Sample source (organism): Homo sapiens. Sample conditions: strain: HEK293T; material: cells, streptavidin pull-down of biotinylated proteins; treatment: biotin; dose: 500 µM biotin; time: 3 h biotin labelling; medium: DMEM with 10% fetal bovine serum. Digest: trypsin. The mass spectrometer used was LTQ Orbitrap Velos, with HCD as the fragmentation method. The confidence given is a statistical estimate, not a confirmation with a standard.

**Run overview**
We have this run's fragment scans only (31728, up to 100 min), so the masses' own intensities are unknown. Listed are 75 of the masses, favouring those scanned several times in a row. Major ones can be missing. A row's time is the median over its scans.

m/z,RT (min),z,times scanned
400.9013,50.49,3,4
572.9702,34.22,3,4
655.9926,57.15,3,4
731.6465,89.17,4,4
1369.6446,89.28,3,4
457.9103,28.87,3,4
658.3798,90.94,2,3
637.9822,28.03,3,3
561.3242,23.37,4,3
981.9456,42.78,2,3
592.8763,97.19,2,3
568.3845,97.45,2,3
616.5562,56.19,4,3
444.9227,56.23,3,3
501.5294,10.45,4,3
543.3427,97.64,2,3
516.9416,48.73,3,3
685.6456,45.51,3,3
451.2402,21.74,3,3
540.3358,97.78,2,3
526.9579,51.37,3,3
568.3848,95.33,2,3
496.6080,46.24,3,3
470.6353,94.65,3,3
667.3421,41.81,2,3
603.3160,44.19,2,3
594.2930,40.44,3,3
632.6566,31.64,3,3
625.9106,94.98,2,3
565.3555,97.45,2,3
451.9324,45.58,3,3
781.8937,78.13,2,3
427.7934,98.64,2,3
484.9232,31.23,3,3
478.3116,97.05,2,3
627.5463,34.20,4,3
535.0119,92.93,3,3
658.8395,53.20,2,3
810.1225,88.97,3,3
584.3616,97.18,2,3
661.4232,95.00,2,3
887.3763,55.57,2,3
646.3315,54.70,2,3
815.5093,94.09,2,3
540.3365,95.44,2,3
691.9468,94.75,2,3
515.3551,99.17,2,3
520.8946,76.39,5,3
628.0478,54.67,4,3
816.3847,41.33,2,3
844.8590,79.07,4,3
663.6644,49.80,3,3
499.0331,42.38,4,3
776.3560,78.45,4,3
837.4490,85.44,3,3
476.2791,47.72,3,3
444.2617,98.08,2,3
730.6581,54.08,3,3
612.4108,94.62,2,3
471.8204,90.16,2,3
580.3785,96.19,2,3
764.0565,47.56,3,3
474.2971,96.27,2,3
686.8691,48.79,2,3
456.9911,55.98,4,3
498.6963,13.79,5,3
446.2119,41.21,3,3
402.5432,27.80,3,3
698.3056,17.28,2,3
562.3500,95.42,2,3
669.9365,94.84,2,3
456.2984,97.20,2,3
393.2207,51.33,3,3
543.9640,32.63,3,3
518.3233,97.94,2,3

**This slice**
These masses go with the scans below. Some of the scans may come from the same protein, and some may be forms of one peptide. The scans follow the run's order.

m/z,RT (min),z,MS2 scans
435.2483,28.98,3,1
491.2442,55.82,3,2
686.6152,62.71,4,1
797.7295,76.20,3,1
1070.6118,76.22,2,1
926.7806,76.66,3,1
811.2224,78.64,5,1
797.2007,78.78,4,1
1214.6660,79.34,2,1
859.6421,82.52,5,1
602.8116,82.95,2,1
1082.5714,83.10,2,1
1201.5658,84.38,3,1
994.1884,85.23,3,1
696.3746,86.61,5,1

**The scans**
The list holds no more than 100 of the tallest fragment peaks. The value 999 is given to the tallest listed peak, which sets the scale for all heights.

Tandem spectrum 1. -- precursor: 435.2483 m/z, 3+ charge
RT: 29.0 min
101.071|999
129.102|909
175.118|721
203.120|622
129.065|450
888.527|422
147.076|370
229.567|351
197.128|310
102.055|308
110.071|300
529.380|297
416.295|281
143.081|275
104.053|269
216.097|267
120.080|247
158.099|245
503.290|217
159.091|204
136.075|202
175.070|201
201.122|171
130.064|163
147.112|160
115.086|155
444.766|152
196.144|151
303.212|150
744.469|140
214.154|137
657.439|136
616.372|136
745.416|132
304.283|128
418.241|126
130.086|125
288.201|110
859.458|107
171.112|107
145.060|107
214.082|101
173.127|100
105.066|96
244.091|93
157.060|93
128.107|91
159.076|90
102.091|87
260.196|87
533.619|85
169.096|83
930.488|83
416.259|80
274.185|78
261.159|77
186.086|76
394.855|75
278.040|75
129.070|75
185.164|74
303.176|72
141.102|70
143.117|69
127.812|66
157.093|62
Peak labels:
175.118  y1 +R
303.212  y2 +K
416.295  y3 +L
529.380  y4 +L
657.439  y5 +Q
744.469  y6 +S
416.259  y7(2+) +S
888.527  y8 +G
444.766  y8(2+)
175.070  b2 +SS
157.060  b2-18
147.076  a2
101.071  Imm-Q
Hits:
- SSQIGSSQLLKR | 0.99
Likely co-fragmented peptide: MVAAANEIAKER, 3+, precursor 434.90. Ions: y4 503.290, y5 616.372, y6 745.416, y7 859.458, y8 930.488

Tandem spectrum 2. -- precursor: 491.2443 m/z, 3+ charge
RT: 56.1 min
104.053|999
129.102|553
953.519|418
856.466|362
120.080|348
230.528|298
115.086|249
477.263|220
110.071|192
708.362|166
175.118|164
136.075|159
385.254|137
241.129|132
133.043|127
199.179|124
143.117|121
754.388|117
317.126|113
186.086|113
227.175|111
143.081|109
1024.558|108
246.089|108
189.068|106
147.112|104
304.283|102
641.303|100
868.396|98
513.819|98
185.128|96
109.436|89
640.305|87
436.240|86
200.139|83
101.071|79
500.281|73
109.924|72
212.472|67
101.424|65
Peak labels:
175.118  y1 +R
385.254  y3 +LP
500.281  y4 +D
856.466  y7 +PMK
953.519  y8 +P
477.263  y8(2+)
1024.558  y9 +A
189.068  b2 +MG
246.089  b3 +G
317.126  b4 +A
640.305  b13-18(2+)
186.086  internal GGA
104.053  Imm-M
Hits:
- MGGAMAPPMKDLPR | 0.99

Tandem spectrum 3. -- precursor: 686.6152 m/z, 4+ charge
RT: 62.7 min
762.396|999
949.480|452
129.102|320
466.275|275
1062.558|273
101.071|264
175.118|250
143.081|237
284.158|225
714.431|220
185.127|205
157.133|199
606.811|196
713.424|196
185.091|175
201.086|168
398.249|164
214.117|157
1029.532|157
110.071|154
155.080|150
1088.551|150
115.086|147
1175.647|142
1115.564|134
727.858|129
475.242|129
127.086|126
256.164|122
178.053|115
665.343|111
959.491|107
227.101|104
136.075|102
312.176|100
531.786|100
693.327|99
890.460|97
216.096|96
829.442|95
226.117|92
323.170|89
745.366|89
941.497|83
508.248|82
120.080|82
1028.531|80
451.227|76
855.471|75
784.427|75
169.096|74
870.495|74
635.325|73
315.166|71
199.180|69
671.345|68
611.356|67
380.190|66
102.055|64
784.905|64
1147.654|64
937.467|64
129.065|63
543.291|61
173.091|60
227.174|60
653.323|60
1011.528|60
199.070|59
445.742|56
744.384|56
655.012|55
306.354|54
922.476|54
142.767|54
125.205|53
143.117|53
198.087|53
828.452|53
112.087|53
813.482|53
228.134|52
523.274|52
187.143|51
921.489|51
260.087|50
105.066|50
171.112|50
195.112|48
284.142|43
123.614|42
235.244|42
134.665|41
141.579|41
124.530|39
Peak labels:
175.118  y1 +R
312.176  y2 +H
665.343  y5 +PQQ
762.396  y6 +P
890.460  y7 +Q
1115.564  y9 +PQ
606.811  y10(2+) +P
635.325  y11(2+) +G
727.858  y13(2+) +GQ
523.274  y14(3+) +L
129.065  b2 +GA
398.249  b4 +LR
949.480  b10
475.242  b10(2+)
1062.558  b11 +I
531.786  b11(2+)
1175.647  b12 +L
745.366  y6-17
101.071  a2
921.489  a10
1147.654  a12
323.170  internal PPQ
380.190  internal QGPP
451.227  internal PPQQ
102.055  Imm-E
110.071  Imm-H
112.087  Imm-R-17
Hits:
- GALRPGNGPEILLGQGPPQQPPQQHR with an M+1 precursor | 0.90

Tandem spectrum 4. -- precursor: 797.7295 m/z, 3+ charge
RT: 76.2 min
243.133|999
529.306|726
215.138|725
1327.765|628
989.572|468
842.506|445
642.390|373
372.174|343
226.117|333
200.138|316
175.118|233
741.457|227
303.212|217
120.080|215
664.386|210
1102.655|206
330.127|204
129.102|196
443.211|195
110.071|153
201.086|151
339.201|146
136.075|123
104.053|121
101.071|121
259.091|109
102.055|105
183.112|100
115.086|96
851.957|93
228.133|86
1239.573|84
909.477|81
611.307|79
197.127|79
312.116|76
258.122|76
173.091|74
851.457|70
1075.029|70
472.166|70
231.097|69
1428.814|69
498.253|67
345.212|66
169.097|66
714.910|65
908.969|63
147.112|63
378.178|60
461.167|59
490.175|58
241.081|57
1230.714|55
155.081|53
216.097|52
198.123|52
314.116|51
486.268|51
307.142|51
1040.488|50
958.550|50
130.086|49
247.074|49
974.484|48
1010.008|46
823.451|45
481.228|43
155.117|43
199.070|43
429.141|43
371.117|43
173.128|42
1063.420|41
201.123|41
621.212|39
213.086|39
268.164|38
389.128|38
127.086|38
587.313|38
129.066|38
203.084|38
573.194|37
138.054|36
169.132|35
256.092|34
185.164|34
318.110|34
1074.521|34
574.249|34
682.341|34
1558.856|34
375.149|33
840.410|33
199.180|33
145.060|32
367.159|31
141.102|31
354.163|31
Peak labels:
175.118  y1 +R
303.212  y2 +K
529.306  y4 +PE
642.390  y5 +L
741.457  y6 +V
842.506  y7 +T
989.572  y8 +F
1102.655  y9 +L
1230.714  y10 +Q
1327.765  y11 +P
664.386  y11(2+)
1428.814  y12 +T
714.910  y12(2+)
851.457  y15(2+) +GSE
908.969  y16(2+) +D
974.484  y17(2+) +M
1010.008  y18(2+) +A
1074.521  y19(2+) +E
243.133  b2 +IE
372.174  b3 +E
443.211  b4 +A
574.249  b5 +M
1063.420  b10
354.163  b3-18
215.138  a2
145.060  internal GS
173.091  internal EA-28
173.128  internal TV-28
183.112  internal TV-18
198.123  internal PQ-28
201.086  internal EA
201.123  internal TV
203.084  internal AM
213.086  internal ET-18
226.117  internal PQ
231.097  internal ET
241.081  internal EE-18
247.074  internal MD
259.091  internal EE
312.116  internal EEA-18
318.110  internal AMD
330.127  internal EEA
339.201  internal PQL
375.149  internal GSET
389.128  internal DGSE
461.167  internal EEAM
486.268  internal PQLF
587.313  internal PQLFT
101.071  Imm-Q
102.055  Imm-E
104.053  Imm-M
120.080  Imm-F
851.957  y15(2+) M+1
909.477  y16(2+) M+1
1075.029  y19(2+) M+1
Hits:
- IEEAMDGSETPQLFTVLPEKR with an M+1 precursor | 0.90

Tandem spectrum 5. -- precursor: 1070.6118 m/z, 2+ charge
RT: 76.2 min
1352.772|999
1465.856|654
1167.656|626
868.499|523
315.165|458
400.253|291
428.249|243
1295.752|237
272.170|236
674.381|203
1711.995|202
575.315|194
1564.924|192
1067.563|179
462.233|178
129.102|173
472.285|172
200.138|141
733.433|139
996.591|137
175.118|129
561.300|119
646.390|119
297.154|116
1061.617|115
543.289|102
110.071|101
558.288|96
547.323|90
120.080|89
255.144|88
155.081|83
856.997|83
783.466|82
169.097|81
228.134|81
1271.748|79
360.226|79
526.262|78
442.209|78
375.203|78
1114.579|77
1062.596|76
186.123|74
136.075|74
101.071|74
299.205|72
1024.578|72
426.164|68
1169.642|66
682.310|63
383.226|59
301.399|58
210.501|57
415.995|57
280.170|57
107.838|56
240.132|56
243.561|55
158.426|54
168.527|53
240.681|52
Peak labels:
175.118  y1 +R
272.170  y2 +P
472.285  y4 +SL
868.499  y7 +PWI
996.591  y8 +K
1167.656  y10 +GN
1295.752  y11 +K
1352.772  y12 +G
1465.856  y13 +I
733.433  y13(2+)
1564.924  y14 +V
1711.995  y15 +F
315.165  b3 +LSN
428.249  b4 +I
575.315  b5 +F
674.381  b6 +V
1271.748  b12
255.144  y2-17
297.154  b3-18
558.288  b5-17
400.253  a4
547.323  a5
646.390  a6
186.123  internal GK
200.138  internal NI-28
228.134  internal NI
299.205  internal IGK
360.226  internal IFV
375.203  internal NIF
462.233  internal SNIF
120.080  Imm-F
Hits:
- LSNIFVIGKGNKPWISLPR with an M+1 precursor | 0.90

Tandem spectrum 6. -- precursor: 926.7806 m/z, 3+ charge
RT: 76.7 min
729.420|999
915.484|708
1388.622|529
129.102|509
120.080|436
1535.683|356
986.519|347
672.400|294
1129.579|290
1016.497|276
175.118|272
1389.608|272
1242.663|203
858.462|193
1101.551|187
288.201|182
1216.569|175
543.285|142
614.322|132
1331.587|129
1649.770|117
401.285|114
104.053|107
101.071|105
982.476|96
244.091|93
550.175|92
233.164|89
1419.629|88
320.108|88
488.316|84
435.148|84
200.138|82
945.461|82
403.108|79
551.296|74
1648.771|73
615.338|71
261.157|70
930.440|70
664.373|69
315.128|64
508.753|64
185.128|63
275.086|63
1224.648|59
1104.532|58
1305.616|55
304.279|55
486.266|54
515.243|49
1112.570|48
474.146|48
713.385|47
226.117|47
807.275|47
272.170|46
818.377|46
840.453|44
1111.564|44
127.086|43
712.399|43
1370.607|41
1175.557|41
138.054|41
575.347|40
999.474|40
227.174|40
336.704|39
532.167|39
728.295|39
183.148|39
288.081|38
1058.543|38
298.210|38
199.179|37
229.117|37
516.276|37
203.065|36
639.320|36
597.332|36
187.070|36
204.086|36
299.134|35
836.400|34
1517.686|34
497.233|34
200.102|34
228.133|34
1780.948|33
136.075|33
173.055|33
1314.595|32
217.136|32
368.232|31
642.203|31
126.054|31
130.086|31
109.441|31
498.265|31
Peak labels:
175.118  y1 +R
288.201  y2 +I
401.285  y3 +L
488.316  y4 +S
575.347  y5 +S
672.400  y6 +P
336.704  y6(2+)
729.420  y7 +G
858.462  y8 +E
915.484  y9 +G
986.519  y10 +A
1101.551  y11 +D
1216.569  y12 +D
1388.622  y14 +GD
1535.683  y15 +F
1648.771  y16 +L
200.138  b2 +AK
516.276  b6
615.338  b7 +V
945.461  b10 +SDQ
1016.497  b11 +A
508.753  b11(2+)
1129.579  b12 +L
1242.663  b13 +L
712.399  y7-17
840.453  y8-18
1370.607  y14-18
1517.686  y15-18
498.265  b6-18
597.332  b7-18
999.474  b11-17
1111.564  b12-18
1224.648  b13-18
173.055  internal GD
185.128  internal AL
187.070  internal DA
199.179  internal LL-28
200.102  internal QA
203.065  internal SD
227.174  internal LL
233.164  internal LF-28
244.091  internal DQ
261.157  internal LF
288.081  internal GDD
298.210  internal ALL
315.128  internal DQA
403.108  internal GDDD
435.148  internal FGDD
101.071  Imm-Q
120.080  Imm-F
1112.570  b12-18 M+1
1389.608  y14 M+1
1649.770  y16 M+1
Hits:
- AKTGGTVSDQALLFGDDDAGEGPSSLIR with an M+1 precursor | 0.90

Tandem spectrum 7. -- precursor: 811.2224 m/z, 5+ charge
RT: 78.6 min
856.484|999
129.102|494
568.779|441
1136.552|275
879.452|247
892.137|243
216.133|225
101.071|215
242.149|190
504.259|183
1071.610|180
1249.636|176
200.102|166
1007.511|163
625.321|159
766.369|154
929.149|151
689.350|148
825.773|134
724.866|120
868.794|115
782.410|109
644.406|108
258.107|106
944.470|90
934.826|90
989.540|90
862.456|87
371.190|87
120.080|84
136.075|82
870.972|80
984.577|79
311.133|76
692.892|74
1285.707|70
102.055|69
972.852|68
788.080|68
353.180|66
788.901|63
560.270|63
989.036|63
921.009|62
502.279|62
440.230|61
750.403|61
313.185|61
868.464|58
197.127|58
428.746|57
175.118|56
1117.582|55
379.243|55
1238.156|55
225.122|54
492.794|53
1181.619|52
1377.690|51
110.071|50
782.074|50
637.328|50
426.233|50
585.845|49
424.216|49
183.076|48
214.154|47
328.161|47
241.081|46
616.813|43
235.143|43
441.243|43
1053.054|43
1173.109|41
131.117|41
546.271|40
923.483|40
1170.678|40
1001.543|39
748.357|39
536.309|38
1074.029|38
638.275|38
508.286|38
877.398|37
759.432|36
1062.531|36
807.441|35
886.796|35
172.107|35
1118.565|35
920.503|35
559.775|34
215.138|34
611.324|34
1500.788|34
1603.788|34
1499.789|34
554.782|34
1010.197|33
Peak labels:
175.118  y1 +R
644.406  y6
759.432  y7 +D
856.484  y8 +P
428.746  y8(2+)
984.577  y9 +K
492.794  y9(2+)
1071.610  y10 +S
536.309  y10(2+)
1170.678  y11 +V
585.845  y11(2+)
1285.707  y12 +D
692.892  y13(2+) +V
1499.789  y14 +D
750.403  y14(2+)
870.972  y16(2+) +QI
920.503  y17(2+) +V
989.036  y18(2+) +H
1117.582  y20(2+) +EQ
1181.619  y21(2+) +Q
788.080  y21(3+)
1238.156  y22(2+) +I
825.773  y22(3+)
868.464  y23(3+) +Q
892.137  y24(3+) +A
934.826  y25(3+) +Q
379.243  b3 +KLH
508.286  b4 +E
637.328  b5 +E
766.369  b6 +E
879.452  b7 +I
440.230  b7(2+)
1007.511  b8 +Q
504.259  b8(2+)
1136.552  b9 +E
568.779  b9(2+)
1249.636  b10 +L
625.321  b10(2+)
1377.690  b11 +Q
689.350  b11(2+)
724.866  b12(2+) +A
788.901  b13(2+) +Q
1173.109  y21-17(2+)
748.357  b6-18
559.775  b9-18(2+)
560.270  b9-17(2+)
616.813  b10-17(2+)
172.107  internal QA-28
197.127  internal LT-18
200.102  internal QA
214.154  internal IQ-28
215.138  internal LT
216.133  internal SK
242.149  internal IQ
258.107  internal QE
313.185  internal LQA
328.161  internal QAQ
353.180  internal EIQ-18
371.190  internal EIQ
441.243  internal LQAQ
101.071  Imm-Q
102.055  Imm-E
110.071  Imm-H
868.794  y23(3+) M+1
921.009  y17(2+) M+1
989.540  y18(2+) M+1
1500.788  y14 M+1
Hits:
- KLHEEEIQELQAQIQEQHVQIDVDVSKPDLTAALR with an M+1 precursor | 0.90

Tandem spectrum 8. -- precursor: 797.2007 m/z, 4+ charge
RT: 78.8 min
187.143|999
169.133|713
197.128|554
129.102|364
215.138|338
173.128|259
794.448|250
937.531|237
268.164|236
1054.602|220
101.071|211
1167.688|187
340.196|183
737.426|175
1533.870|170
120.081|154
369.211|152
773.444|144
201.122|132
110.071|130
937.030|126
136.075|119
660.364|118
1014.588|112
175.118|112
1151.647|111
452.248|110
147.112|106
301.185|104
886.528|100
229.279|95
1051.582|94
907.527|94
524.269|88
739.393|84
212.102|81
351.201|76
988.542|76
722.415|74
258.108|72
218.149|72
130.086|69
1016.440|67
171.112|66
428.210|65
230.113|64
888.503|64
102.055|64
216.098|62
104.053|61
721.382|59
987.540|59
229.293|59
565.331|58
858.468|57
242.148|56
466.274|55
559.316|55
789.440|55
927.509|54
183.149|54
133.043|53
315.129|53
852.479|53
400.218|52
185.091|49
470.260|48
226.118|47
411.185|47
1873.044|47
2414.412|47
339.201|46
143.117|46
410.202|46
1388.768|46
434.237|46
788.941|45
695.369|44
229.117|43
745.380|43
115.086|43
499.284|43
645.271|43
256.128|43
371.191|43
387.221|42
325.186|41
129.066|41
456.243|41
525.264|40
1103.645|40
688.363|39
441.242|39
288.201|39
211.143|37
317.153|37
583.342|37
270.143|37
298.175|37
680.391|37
Peak labels:
147.112  y1 +K
218.149  y2 +A
559.316  y6
660.364  y7 +T
773.444  y8 +L
886.528  y9 +L
1014.588  y10 +Q
1151.647  y11 +H
1533.870  y15
888.503  y18(2+) +GGK
1873.044  y19 +P
937.030  y19(2+)
1051.582  y22(2+) +GAT
215.138  b2 +TI
583.342  b6
129.102  y1-18
130.086  y1-17
201.122  y2-17
499.284  y10-17(2+)
197.128  b2-18
565.331  b6-18
187.143  a2
212.102  internal PGG
230.113  internal GAT
242.148  internal LGA
256.128  internal TPG
268.164  internal PVA
270.143  internal ATP
340.196  internal PGGK
369.211  internal PVAT
387.221  internal ATTL
470.260  internal PVATT
101.071  Imm-Q
110.071  Imm-H
937.531  y19(2+) M+1
Hits:
- TIPVATTLSSLGATPGGKPTAIHQLLTNGGLAK | 0.90

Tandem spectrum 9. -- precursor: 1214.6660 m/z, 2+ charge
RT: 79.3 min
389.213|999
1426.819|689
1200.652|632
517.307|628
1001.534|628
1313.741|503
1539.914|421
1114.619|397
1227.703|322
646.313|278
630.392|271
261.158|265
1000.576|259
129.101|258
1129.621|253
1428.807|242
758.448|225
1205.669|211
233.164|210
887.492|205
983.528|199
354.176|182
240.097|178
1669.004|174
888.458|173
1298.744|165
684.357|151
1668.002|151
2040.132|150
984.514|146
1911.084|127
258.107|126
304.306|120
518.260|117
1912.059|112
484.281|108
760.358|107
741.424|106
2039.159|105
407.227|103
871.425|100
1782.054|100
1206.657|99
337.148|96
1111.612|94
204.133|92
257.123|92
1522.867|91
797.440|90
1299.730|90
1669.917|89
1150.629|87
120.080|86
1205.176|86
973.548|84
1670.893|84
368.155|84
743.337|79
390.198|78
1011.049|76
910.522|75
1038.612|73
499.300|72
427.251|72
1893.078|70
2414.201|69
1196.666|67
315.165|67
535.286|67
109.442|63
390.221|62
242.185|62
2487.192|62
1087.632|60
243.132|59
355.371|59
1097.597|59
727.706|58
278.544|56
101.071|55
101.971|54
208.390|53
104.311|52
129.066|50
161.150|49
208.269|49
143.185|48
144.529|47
Peak labels:
204.133  y2 +GK
389.213  y4 +GQ
517.307  y5 +K
630.392  y6 +L
758.448  y7 +Q
887.492  y8 +E
1000.576  y9 +L
1129.621  y10 +E
1200.652  y11 +A
1313.741  y12 +L
1426.819  y13 +L
1539.914  y14 +I
1668.002  y15 +K
1782.054  y16 +N
261.158  b2 +FL
390.198  b3 +E
518.260  b4 +Q
646.313  b5 +Q
760.358  b6 +N
888.458  b7 +K
1001.534  b8 +I
1114.619  b9 +L
1227.703  b10 +L
1298.744  b11 +A
1669.917  b14 +ELE
2039.159  b17 +QLK
129.101  y1-18
315.165  y3-17
741.424  y7-17
1111.612  y10-18
743.337  b6-17
871.425  b7-17
983.528  b8-18
984.514  b8-17
1097.597  b9-17
1522.867  b13-18
233.164  a2
973.548  a8
1205.176  parent-18(2+)
1205.669  parent-17(2+)
240.097  internal EQ-18
242.185  internal KI
243.132  internal LE
257.123  internal QQ
258.107  internal EQ
427.251  internal LLAE
484.281  internal QNKI
101.071  Imm-Q
120.080  Imm-F
390.221  y4 M+1
1299.730  b11 M+1
1669.004  y15 M+1
1670.893  b14 M+1
2040.132  b17 M+1
Hits:
- FLEQQNKILLAELEQLKGQGK with an M+1 precursor | 0.90

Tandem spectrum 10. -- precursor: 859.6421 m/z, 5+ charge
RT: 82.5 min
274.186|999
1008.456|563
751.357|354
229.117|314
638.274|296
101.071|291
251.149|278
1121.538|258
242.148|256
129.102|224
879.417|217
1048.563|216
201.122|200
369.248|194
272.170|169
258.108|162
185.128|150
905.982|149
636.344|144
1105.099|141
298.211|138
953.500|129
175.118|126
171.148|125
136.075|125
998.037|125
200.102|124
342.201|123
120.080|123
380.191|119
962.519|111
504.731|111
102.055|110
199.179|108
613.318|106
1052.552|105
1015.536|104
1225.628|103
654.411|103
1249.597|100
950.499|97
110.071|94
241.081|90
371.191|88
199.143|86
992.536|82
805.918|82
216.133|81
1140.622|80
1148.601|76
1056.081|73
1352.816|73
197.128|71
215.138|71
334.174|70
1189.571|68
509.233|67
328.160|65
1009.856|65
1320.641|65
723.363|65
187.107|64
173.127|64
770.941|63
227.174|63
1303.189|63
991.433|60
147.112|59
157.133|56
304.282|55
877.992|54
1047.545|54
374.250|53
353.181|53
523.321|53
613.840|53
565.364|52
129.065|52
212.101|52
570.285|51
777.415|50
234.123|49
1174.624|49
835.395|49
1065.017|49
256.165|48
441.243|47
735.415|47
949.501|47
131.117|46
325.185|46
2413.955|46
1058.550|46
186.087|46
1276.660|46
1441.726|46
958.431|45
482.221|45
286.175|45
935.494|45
Peak labels:
175.118  y1 +R
274.186  y2 +V
613.840  y11(2+)
770.941  y14(2+) +VSK
877.992  y16(2+) +VD
935.494  y17(2+) +D
1056.081  y19(2+) +QI
1015.536  y27(3+)
251.149  b2 +LH
380.191  b3 +E
509.233  b4 +E
638.274  b5 +E
751.357  b6 +I
879.417  b7 +Q
1008.456  b8 +E
504.731  b8(2+)
1121.538  b9 +L
1249.597  b10 +Q
1320.641  b11 +A
991.433  b8-17
723.363  a6
256.165  internal AAL
286.175  internal LTA
328.160  internal QAQ
353.181  internal EIQ-18
371.191  internal EIQ
441.243  internal LQAQ
101.071  Imm-Q
102.055  Imm-E
110.071  Imm-H
Hits:
- LHEEEIQELQAQIQEQHVQIDVDVSKPDLTAALRDVR with an M+1 precursor | 0.15
- LHEEEIQELQAQIQEQ(+0.98)HVQIDVDVSKPDLTAALRDVR | 0.10
- LHEEEIQELQAQIQEQHVQ(+0.98)IDVDVSKPDLTAALRDVR | 0.05

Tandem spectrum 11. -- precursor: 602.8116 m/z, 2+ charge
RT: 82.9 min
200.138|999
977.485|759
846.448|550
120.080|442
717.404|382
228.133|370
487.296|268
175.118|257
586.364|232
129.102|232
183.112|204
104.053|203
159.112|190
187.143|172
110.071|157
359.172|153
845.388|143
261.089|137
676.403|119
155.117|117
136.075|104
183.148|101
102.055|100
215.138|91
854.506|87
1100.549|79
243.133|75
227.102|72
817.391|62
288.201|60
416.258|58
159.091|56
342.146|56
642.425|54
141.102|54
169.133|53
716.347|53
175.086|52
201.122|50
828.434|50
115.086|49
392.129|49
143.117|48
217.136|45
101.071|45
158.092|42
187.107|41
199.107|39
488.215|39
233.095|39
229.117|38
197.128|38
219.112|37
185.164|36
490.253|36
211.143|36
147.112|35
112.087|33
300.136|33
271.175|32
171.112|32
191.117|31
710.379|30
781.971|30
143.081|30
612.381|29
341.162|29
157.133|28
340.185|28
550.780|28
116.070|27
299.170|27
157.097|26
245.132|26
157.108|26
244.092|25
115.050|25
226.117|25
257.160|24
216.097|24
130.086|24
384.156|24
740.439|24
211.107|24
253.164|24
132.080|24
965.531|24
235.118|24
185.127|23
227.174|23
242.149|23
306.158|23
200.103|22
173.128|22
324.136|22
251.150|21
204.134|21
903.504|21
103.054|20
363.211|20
Peak labels:
175.118  y1 +R
288.201  y2 +L
416.258  y3 +Q
487.296  y4 +A
586.364  y5 +V
717.404  y6 +M
846.448  y7 +E
977.485  y8 +M
228.133  b2 +NL
359.172  b3 +M
488.215  b4 +E
157.108  y1-18
158.092  y1-17
271.175  y2-17
828.434  y7-18
211.107  b2-17
341.162  b3-18
342.146  b3-17
200.138  a2
143.117  internal VA-28
171.112  internal VA
200.103  internal AQ
217.136  internal LM-28
233.095  internal ME-28
242.149  internal QL
245.132  internal LM
261.089  internal ME
299.170  internal VAQ
392.129  internal MEM
101.071  Imm-Q
102.055  Imm-E
104.053  Imm-M
112.087  Imm-R-17
Hits:
- NLMEMVAQLR | 0.99

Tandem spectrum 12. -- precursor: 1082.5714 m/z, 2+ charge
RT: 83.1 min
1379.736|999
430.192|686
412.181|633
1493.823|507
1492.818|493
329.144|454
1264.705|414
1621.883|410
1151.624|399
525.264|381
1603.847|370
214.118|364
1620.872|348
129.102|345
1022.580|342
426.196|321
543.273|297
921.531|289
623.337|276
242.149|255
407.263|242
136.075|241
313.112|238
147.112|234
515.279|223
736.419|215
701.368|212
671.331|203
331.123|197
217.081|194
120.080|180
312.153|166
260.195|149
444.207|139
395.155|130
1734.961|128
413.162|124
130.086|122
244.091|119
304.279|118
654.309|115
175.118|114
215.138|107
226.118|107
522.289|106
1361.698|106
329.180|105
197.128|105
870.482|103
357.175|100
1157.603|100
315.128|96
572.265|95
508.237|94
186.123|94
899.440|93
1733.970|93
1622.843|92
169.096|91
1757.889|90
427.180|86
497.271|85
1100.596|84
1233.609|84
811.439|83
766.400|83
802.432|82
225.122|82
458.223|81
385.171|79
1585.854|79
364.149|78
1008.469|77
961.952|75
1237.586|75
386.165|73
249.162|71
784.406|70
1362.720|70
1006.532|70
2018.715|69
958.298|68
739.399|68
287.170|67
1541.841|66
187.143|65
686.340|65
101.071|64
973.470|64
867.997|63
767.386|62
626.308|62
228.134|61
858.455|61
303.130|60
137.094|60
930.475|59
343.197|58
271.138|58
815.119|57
Peak labels:
147.112  y1 +K
260.195  y2 +I
407.263  y3 +F
522.289  y4 +D
623.337  y5 +T
736.419  y6 +I
921.531  y8 +GK
1022.580  y9 +T
1151.624  y10 +E
1264.705  y11 +L
1379.736  y12 +D
1492.818  y13 +I
1620.872  y14 +Q
1733.970  y15 +I
214.118  b2 +VN
329.144  b3 +D
430.192  b4 +T
543.273  b5 +I
671.331  b6 +Q
899.440  b8 +ID
129.102  y1-18
130.086  y1-17
1362.720  y12-17
1603.847  y14-17
802.432  y14-17(2+)
412.181  b4-18
413.162  b4-17
525.264  b5-18
654.309  b6-17
766.400  b7-18
767.386  b7-17
186.123  a2
515.279  a5
187.143  internal TI-28
197.128  internal TI-18
215.138  internal TI
217.081  internal DT
242.149  internal IQ
287.170  internal TGK
313.112  internal NDT-18
331.123  internal NDT
343.197  internal TIQ
357.175  internal QID
364.149  internal TDF
444.207  internal NDTI
458.223  internal DTIQ
101.071  Imm-Q
120.080  Imm-F
1493.823  y13 M+1
1621.883  y14 M+1
1734.961  y15 M+1
Hits:
- VNDTIQIDLETGKITDFIK with an M+1 precursor | 0.90

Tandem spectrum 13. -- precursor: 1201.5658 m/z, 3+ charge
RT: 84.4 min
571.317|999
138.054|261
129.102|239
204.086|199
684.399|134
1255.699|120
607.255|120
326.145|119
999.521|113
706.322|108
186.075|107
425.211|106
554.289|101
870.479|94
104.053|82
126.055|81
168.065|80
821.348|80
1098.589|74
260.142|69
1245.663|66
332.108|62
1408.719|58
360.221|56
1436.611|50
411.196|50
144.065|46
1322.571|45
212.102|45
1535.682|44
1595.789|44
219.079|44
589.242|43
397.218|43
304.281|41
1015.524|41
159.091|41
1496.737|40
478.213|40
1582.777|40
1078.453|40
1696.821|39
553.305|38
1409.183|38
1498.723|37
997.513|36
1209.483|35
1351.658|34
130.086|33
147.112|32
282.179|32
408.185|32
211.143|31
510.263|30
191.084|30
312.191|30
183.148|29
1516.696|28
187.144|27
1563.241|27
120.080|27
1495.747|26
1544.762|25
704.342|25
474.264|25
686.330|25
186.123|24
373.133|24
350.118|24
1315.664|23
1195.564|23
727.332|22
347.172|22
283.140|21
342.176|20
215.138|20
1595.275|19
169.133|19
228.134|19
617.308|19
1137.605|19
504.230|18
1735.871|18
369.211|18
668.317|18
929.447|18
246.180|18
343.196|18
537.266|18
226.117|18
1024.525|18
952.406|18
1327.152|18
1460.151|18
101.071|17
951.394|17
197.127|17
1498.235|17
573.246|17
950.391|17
Peak labels:
147.112  y1 +K
246.180  y2 +V
360.221  y3 +N
474.264  y4 +N
571.317  y5 +P
684.399  y6 +I
870.479  y7 +W
999.521  y8 +E
1098.589  y9 +V
1245.663  y10 +F
1408.719  y11 +Y
1495.747  y12 +S
1582.777  y13 +S
1696.821  y14 +N
1327.152  y22(2+)
1498.723  y25(2+) +VDE
1563.241  y26(2+) +E
219.079  b2 +MS
350.118  b3 +M
478.213  b4 +K
607.255  b5 +E
706.322  b6 +V
821.348  b7 +D
950.391  b8 +E
1078.453  b9 +Q
1209.483  b10 +M
1322.571  b11 +L
1436.611  b12 +N
1535.682  b13 +V
1460.151  b24(2+)
1516.696  b25(2+) +I
129.102  y1-18
130.086  y1-17
343.196  y3-17
554.289  y5-17
332.108  b3-18
589.242  b5-18
191.084  a2
1195.564  parent-18(3+)
183.148  internal IP-28
211.143  internal IP
212.102  internal PN
228.134  internal LN
260.142  internal MK
326.145  internal PNN
342.176  internal NVQ
347.172  internal SMK
373.133  internal DEQ
397.218  internal WIP
425.211  internal PNNV
101.071  Imm-Q
104.053  Imm-M
120.080  Imm-F
159.091  Imm-W
951.394  b8 M+1
952.406  b8 M+2
1496.737  y12 M+1
Hits:
- MSMKEVDEQMLNVQN(+0.98)KNSSYFVEWIPNNVK | 0.45
- MSMKEVDEQMLNVQ(+0.98)NKNSSYFVEWIPNNVK | 0.40
- MSMKEVDEQMLNVQNKN(+0.98)SSYFVEWIPNNVK | 0.10

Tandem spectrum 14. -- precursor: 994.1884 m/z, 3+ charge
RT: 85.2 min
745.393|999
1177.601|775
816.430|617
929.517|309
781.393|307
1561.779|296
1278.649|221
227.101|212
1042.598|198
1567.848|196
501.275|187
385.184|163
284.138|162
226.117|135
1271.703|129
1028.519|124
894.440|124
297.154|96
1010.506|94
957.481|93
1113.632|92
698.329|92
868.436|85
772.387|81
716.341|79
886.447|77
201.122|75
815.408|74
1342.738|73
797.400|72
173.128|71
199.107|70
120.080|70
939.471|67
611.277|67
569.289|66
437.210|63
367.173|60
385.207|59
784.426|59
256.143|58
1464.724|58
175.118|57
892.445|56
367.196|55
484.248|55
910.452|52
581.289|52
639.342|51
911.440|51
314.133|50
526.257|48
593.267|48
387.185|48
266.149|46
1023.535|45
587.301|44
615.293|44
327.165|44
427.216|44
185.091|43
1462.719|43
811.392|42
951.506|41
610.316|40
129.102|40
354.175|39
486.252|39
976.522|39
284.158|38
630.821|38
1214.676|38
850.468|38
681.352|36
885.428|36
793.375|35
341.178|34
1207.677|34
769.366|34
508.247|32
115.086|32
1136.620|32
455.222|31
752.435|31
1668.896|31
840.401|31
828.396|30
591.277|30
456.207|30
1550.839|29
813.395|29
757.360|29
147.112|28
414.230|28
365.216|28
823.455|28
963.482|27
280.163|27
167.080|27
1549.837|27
Peak labels:
175.118  y1 +R
501.275  y4 +PTQ
745.393  y6 +PF
816.430  y7 +A
929.517  y8 +L
1042.598  y9 +L
1113.632  y10 +A
1214.676  y11 +T
1271.703  y12 +G
1342.738  y13 +A
1567.848  y15 +PQ
784.426  y15(2+)
1668.896  y16 +T
976.522  y19(2+) +PSV
201.122  b2 +TV
587.301  b6
716.341  b7 +E
815.408  b8 +V
886.447  b9 +A
957.481  b10 +A
1028.519  b11 +A
484.248  y4-17
1549.837  y15-18
456.207  b5-18
569.289  b6-18
698.329  b7-18
797.400  b8-18
868.436  b9-18
939.471  b10-18
1010.506  b11-18
173.128  a2
167.080  internal PS-18
185.091  internal PS
199.107  internal TP
226.117  internal PQ
266.149  internal PSV-18
284.158  internal PSV
297.154  internal PQA
327.165  internal TPQ
354.175  internal PQAG
385.207  internal PSVT
387.185  internal ESGL
455.222  internal PQAGT
526.257  internal PQAGTA
610.316  internal PSVTPQ
120.080  Imm-F
1550.839  y15-18 M+1
Hits:
- TVESGLEVAAAPSVTPQAGTALLAPFPTQR with an M+1 precursor | 0.90

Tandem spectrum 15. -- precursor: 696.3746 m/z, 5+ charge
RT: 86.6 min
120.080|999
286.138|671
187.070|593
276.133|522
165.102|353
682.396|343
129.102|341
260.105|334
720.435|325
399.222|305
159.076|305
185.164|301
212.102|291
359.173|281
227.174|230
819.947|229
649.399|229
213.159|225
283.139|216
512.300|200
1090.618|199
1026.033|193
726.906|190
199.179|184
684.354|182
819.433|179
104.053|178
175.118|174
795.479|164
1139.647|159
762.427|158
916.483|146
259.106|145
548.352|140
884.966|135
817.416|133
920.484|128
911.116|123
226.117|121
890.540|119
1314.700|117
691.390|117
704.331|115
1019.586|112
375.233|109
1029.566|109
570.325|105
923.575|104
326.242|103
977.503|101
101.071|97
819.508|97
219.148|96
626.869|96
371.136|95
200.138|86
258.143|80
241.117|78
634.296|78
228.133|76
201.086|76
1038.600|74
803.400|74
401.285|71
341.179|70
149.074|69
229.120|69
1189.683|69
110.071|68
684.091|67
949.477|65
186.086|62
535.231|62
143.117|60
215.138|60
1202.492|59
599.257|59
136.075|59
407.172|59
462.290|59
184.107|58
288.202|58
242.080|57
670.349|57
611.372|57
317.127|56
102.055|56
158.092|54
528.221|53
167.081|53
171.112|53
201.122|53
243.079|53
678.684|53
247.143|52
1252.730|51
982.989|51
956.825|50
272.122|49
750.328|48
Peak labels:
175.118  y1 +R
288.202  y2 +L
375.233  y3 +S
682.396  y6 +GLH
228.133  y6(3+)
795.479  y7 +L
923.575  y8 +K
462.290  y8(2+)
1038.600  y9 +D
1139.647  y10 +T
570.325  y10(2+)
1252.730  y11 +I
626.869  y11(2+)
691.390  y12(2+) +E
726.906  y13(2+) +A
762.427  y14(2+) +A
884.966  y16(2+) +MN
920.484  y17(2+) +A
977.503  y18(2+) +N
1026.033  y19(2+) +P
684.354  y19(3+)
187.070  b2 +DA
286.138  b3 +V
399.222  b4 +L
512.300  b5 +L
611.372  b6 +V
1314.700  b12
819.947  b15(2+) +LPN
158.092  y1-17
159.076  a2
258.143  a3
143.117  internal AV-28
171.112  internal AV
184.107  internal PN-28
185.164  internal VL-28
186.086  internal AN
199.179  internal LL-28
201.086  internal AE
201.122  internal SL
212.102  internal PN
213.159  internal VL
215.138  internal IT
219.148  internal VF-28
227.174  internal LL
229.120  internal DL
247.143  internal VF
272.122  internal AAE
283.139  internal PNA
317.127  internal NAM
326.242  internal VLL
528.221  internal PNAMN
599.257  internal PNAMNA
101.071  Imm-Q
102.055  Imm-E
104.053  Imm-M
110.071  Imm-H
120.080  Imm-F
Hits:
- DAVLLVFANKQDLPNAMNAAEITDKLGLHSLR | 0.99

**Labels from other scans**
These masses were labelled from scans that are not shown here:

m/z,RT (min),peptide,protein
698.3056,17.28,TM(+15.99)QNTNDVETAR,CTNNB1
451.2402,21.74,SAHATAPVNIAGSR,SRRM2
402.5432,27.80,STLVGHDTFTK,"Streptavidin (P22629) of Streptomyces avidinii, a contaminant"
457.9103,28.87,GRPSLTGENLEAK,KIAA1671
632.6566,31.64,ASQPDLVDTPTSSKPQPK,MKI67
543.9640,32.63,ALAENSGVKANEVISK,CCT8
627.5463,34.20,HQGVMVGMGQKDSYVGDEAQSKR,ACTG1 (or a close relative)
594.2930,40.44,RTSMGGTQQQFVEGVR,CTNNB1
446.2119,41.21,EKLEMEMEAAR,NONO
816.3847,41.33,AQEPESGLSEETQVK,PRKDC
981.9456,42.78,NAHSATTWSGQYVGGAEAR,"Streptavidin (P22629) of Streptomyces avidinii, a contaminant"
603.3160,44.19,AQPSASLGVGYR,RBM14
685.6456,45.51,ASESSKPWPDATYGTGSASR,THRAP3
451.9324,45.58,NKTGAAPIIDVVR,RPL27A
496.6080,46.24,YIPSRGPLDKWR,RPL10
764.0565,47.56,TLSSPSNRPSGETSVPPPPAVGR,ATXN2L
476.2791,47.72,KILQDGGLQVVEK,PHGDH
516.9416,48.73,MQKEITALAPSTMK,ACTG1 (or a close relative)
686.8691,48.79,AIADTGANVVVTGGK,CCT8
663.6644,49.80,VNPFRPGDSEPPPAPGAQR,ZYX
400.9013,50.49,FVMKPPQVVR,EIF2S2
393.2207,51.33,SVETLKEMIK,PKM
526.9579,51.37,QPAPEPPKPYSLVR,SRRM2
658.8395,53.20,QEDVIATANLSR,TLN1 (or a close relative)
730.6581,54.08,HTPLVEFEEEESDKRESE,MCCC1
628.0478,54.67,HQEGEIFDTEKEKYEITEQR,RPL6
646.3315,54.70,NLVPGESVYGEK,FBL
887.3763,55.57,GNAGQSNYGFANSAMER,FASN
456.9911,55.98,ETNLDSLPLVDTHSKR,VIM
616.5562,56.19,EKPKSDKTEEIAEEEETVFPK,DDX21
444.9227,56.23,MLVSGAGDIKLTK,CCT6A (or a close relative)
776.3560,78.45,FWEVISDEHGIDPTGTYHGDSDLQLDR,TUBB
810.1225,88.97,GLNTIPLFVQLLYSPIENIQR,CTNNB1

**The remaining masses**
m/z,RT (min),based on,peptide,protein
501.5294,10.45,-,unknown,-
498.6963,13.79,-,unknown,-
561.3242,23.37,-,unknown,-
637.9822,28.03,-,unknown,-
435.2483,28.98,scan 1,SSQIGSSQLLKR,KANSL3
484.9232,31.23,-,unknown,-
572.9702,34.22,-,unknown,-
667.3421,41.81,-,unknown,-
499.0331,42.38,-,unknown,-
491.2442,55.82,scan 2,MGGAMAPPMKDLPR,CHD7
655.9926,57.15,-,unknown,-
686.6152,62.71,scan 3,GALRPGNGPEILLGQGPPQQPPQQHR with an M+1 precursor,BMP2K
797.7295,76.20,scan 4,IEEAMDGSETPQLFTVLPEKR with an M+1 precursor,SF3B2
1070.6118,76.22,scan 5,LSNIFVIGKGNKPWISLPR with an M+1 precursor,RPS4X
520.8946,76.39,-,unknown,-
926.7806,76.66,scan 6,AKTGGTVSDQALLFGDDDAGEGPSSLIR with an M+1 precursor,DDX24
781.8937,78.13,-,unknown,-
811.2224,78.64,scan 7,KLHEEEIQELQAQIQEQHVQIDVDVSKPDLTAALR with an M+1 precursor,VIM
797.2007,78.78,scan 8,TIPVATTLSSLGATPGGKPTAIHQLLTNGGLAK,KANSL3
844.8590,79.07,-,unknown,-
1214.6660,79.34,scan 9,FLEQQNKILLAELEQLKGQGK with an M+1 precursor,VIM
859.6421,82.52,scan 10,LHEEEIQELQAQIQEQHVQIDVDVSKPDLTAALRDVR with an M+1 precursor (only a guess),"VIM, if the peptide is right"
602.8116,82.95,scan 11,NLMEMVAQLR,CHD7
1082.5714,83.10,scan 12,VNDTIQIDLETGKITDFIK with an M+1 precursor,RPS4X
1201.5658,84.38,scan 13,MSMKEVDEQMLNVQN(+0.98)KNSSYFVEWIPNNVK (site uncertain),TUBB4B (or a close relative)
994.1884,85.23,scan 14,TVESGLEVAAAPSVTPQAGTALLAPFPTQR with an M+1 precursor,HCFC1
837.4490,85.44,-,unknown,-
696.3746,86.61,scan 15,DAVLLVFANKQDLPNAMNAAEITDKLGLHSLR,ARF1 (or a close relative)
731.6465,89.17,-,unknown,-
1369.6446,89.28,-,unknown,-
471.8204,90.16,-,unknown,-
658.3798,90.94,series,"likely a PEG-type polymer or detergent, in a series with steps of C2H4O",-
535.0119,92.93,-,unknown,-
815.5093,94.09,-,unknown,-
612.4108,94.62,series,"likely a PEG-type polymer or detergent, in a series with steps of C2H4O",-
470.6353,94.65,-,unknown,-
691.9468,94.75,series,"likely a PEG-type polymer or detergent, in a series with steps of C2H4O",-
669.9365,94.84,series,"likely a PEG-type polymer or detergent, in a series with steps of C2H4O",-
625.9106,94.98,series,"likely a PEG-type polymer or detergent, in a series with steps of C2H4O",-
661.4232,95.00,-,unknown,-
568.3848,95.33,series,"likely a PEG-type polymer or detergent, in a series with steps of C2H4O",-
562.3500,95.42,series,"likely a PEG-type polymer or detergent, in a series with steps of C2H4O",-
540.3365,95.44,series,"likely a PEG-type polymer or detergent, in a series with steps of C2H4O",-
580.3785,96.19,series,"likely a PEG-type polymer or detergent, in a series with steps of C2H4O",-
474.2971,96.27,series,"likely a PEG-type polymer or detergent, in a series with steps of C2H4O",-
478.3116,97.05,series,"likely a PEG-type polymer or detergent, in a series with steps of C2H4O",-
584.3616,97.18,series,"likely a PEG-type polymer or detergent, in a series with steps of C2H4O",-
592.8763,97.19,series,"likely a PEG-type polymer or detergent, in a series with steps of C2H4O",-
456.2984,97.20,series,"likely a PEG-type polymer or detergent, in a series with steps of C2H4O",-
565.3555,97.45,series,"likely a PEG-type polymer or detergent, in a series with steps of C2H4O",-
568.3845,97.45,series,"likely a PEG-type polymer or detergent, in a series with steps of C2H4O",-
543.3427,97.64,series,"likely a PEG-type polymer or detergent, in a series with steps of C2H4O",-
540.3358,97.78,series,"likely a PEG-type polymer or detergent, in a series with steps of C2H4O",-
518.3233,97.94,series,"likely a PEG-type polymer or detergent, in a series with steps of C2H4O",-
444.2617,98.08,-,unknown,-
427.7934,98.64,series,"likely a PEG-type polymer or detergent, in a series with steps of C2H4O",-
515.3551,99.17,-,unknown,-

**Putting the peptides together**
- Scans 1 and 8: 2 peptides of KAT8 regulatory NSL complex subunit 3 (KANSL3, Q9P2N6). These scans cover residues 554-565 and 805-837 of its 904 residues.
- Scans 2 and 11: 2 peptides of Chromodomain-helicase-DNA-binding protein 7 (CHD7, Q9P2D1). These scans cover residues 2419-2428 and 2658-2671 of its 2997 residues.
- Scans 5 and 12: 2 peptides of Small ribosomal subunit protein eS4, X isoform (RPS4X, P62701). These scans cover residues 156-174 and 222-240 of its 263 residues.
- Scans 7 and 9: 2 peptides of Vimentin (VIM, P08670). These scans cover residues 123-143 and 236-270 of its 466 residues. Scan 10 may belong here too.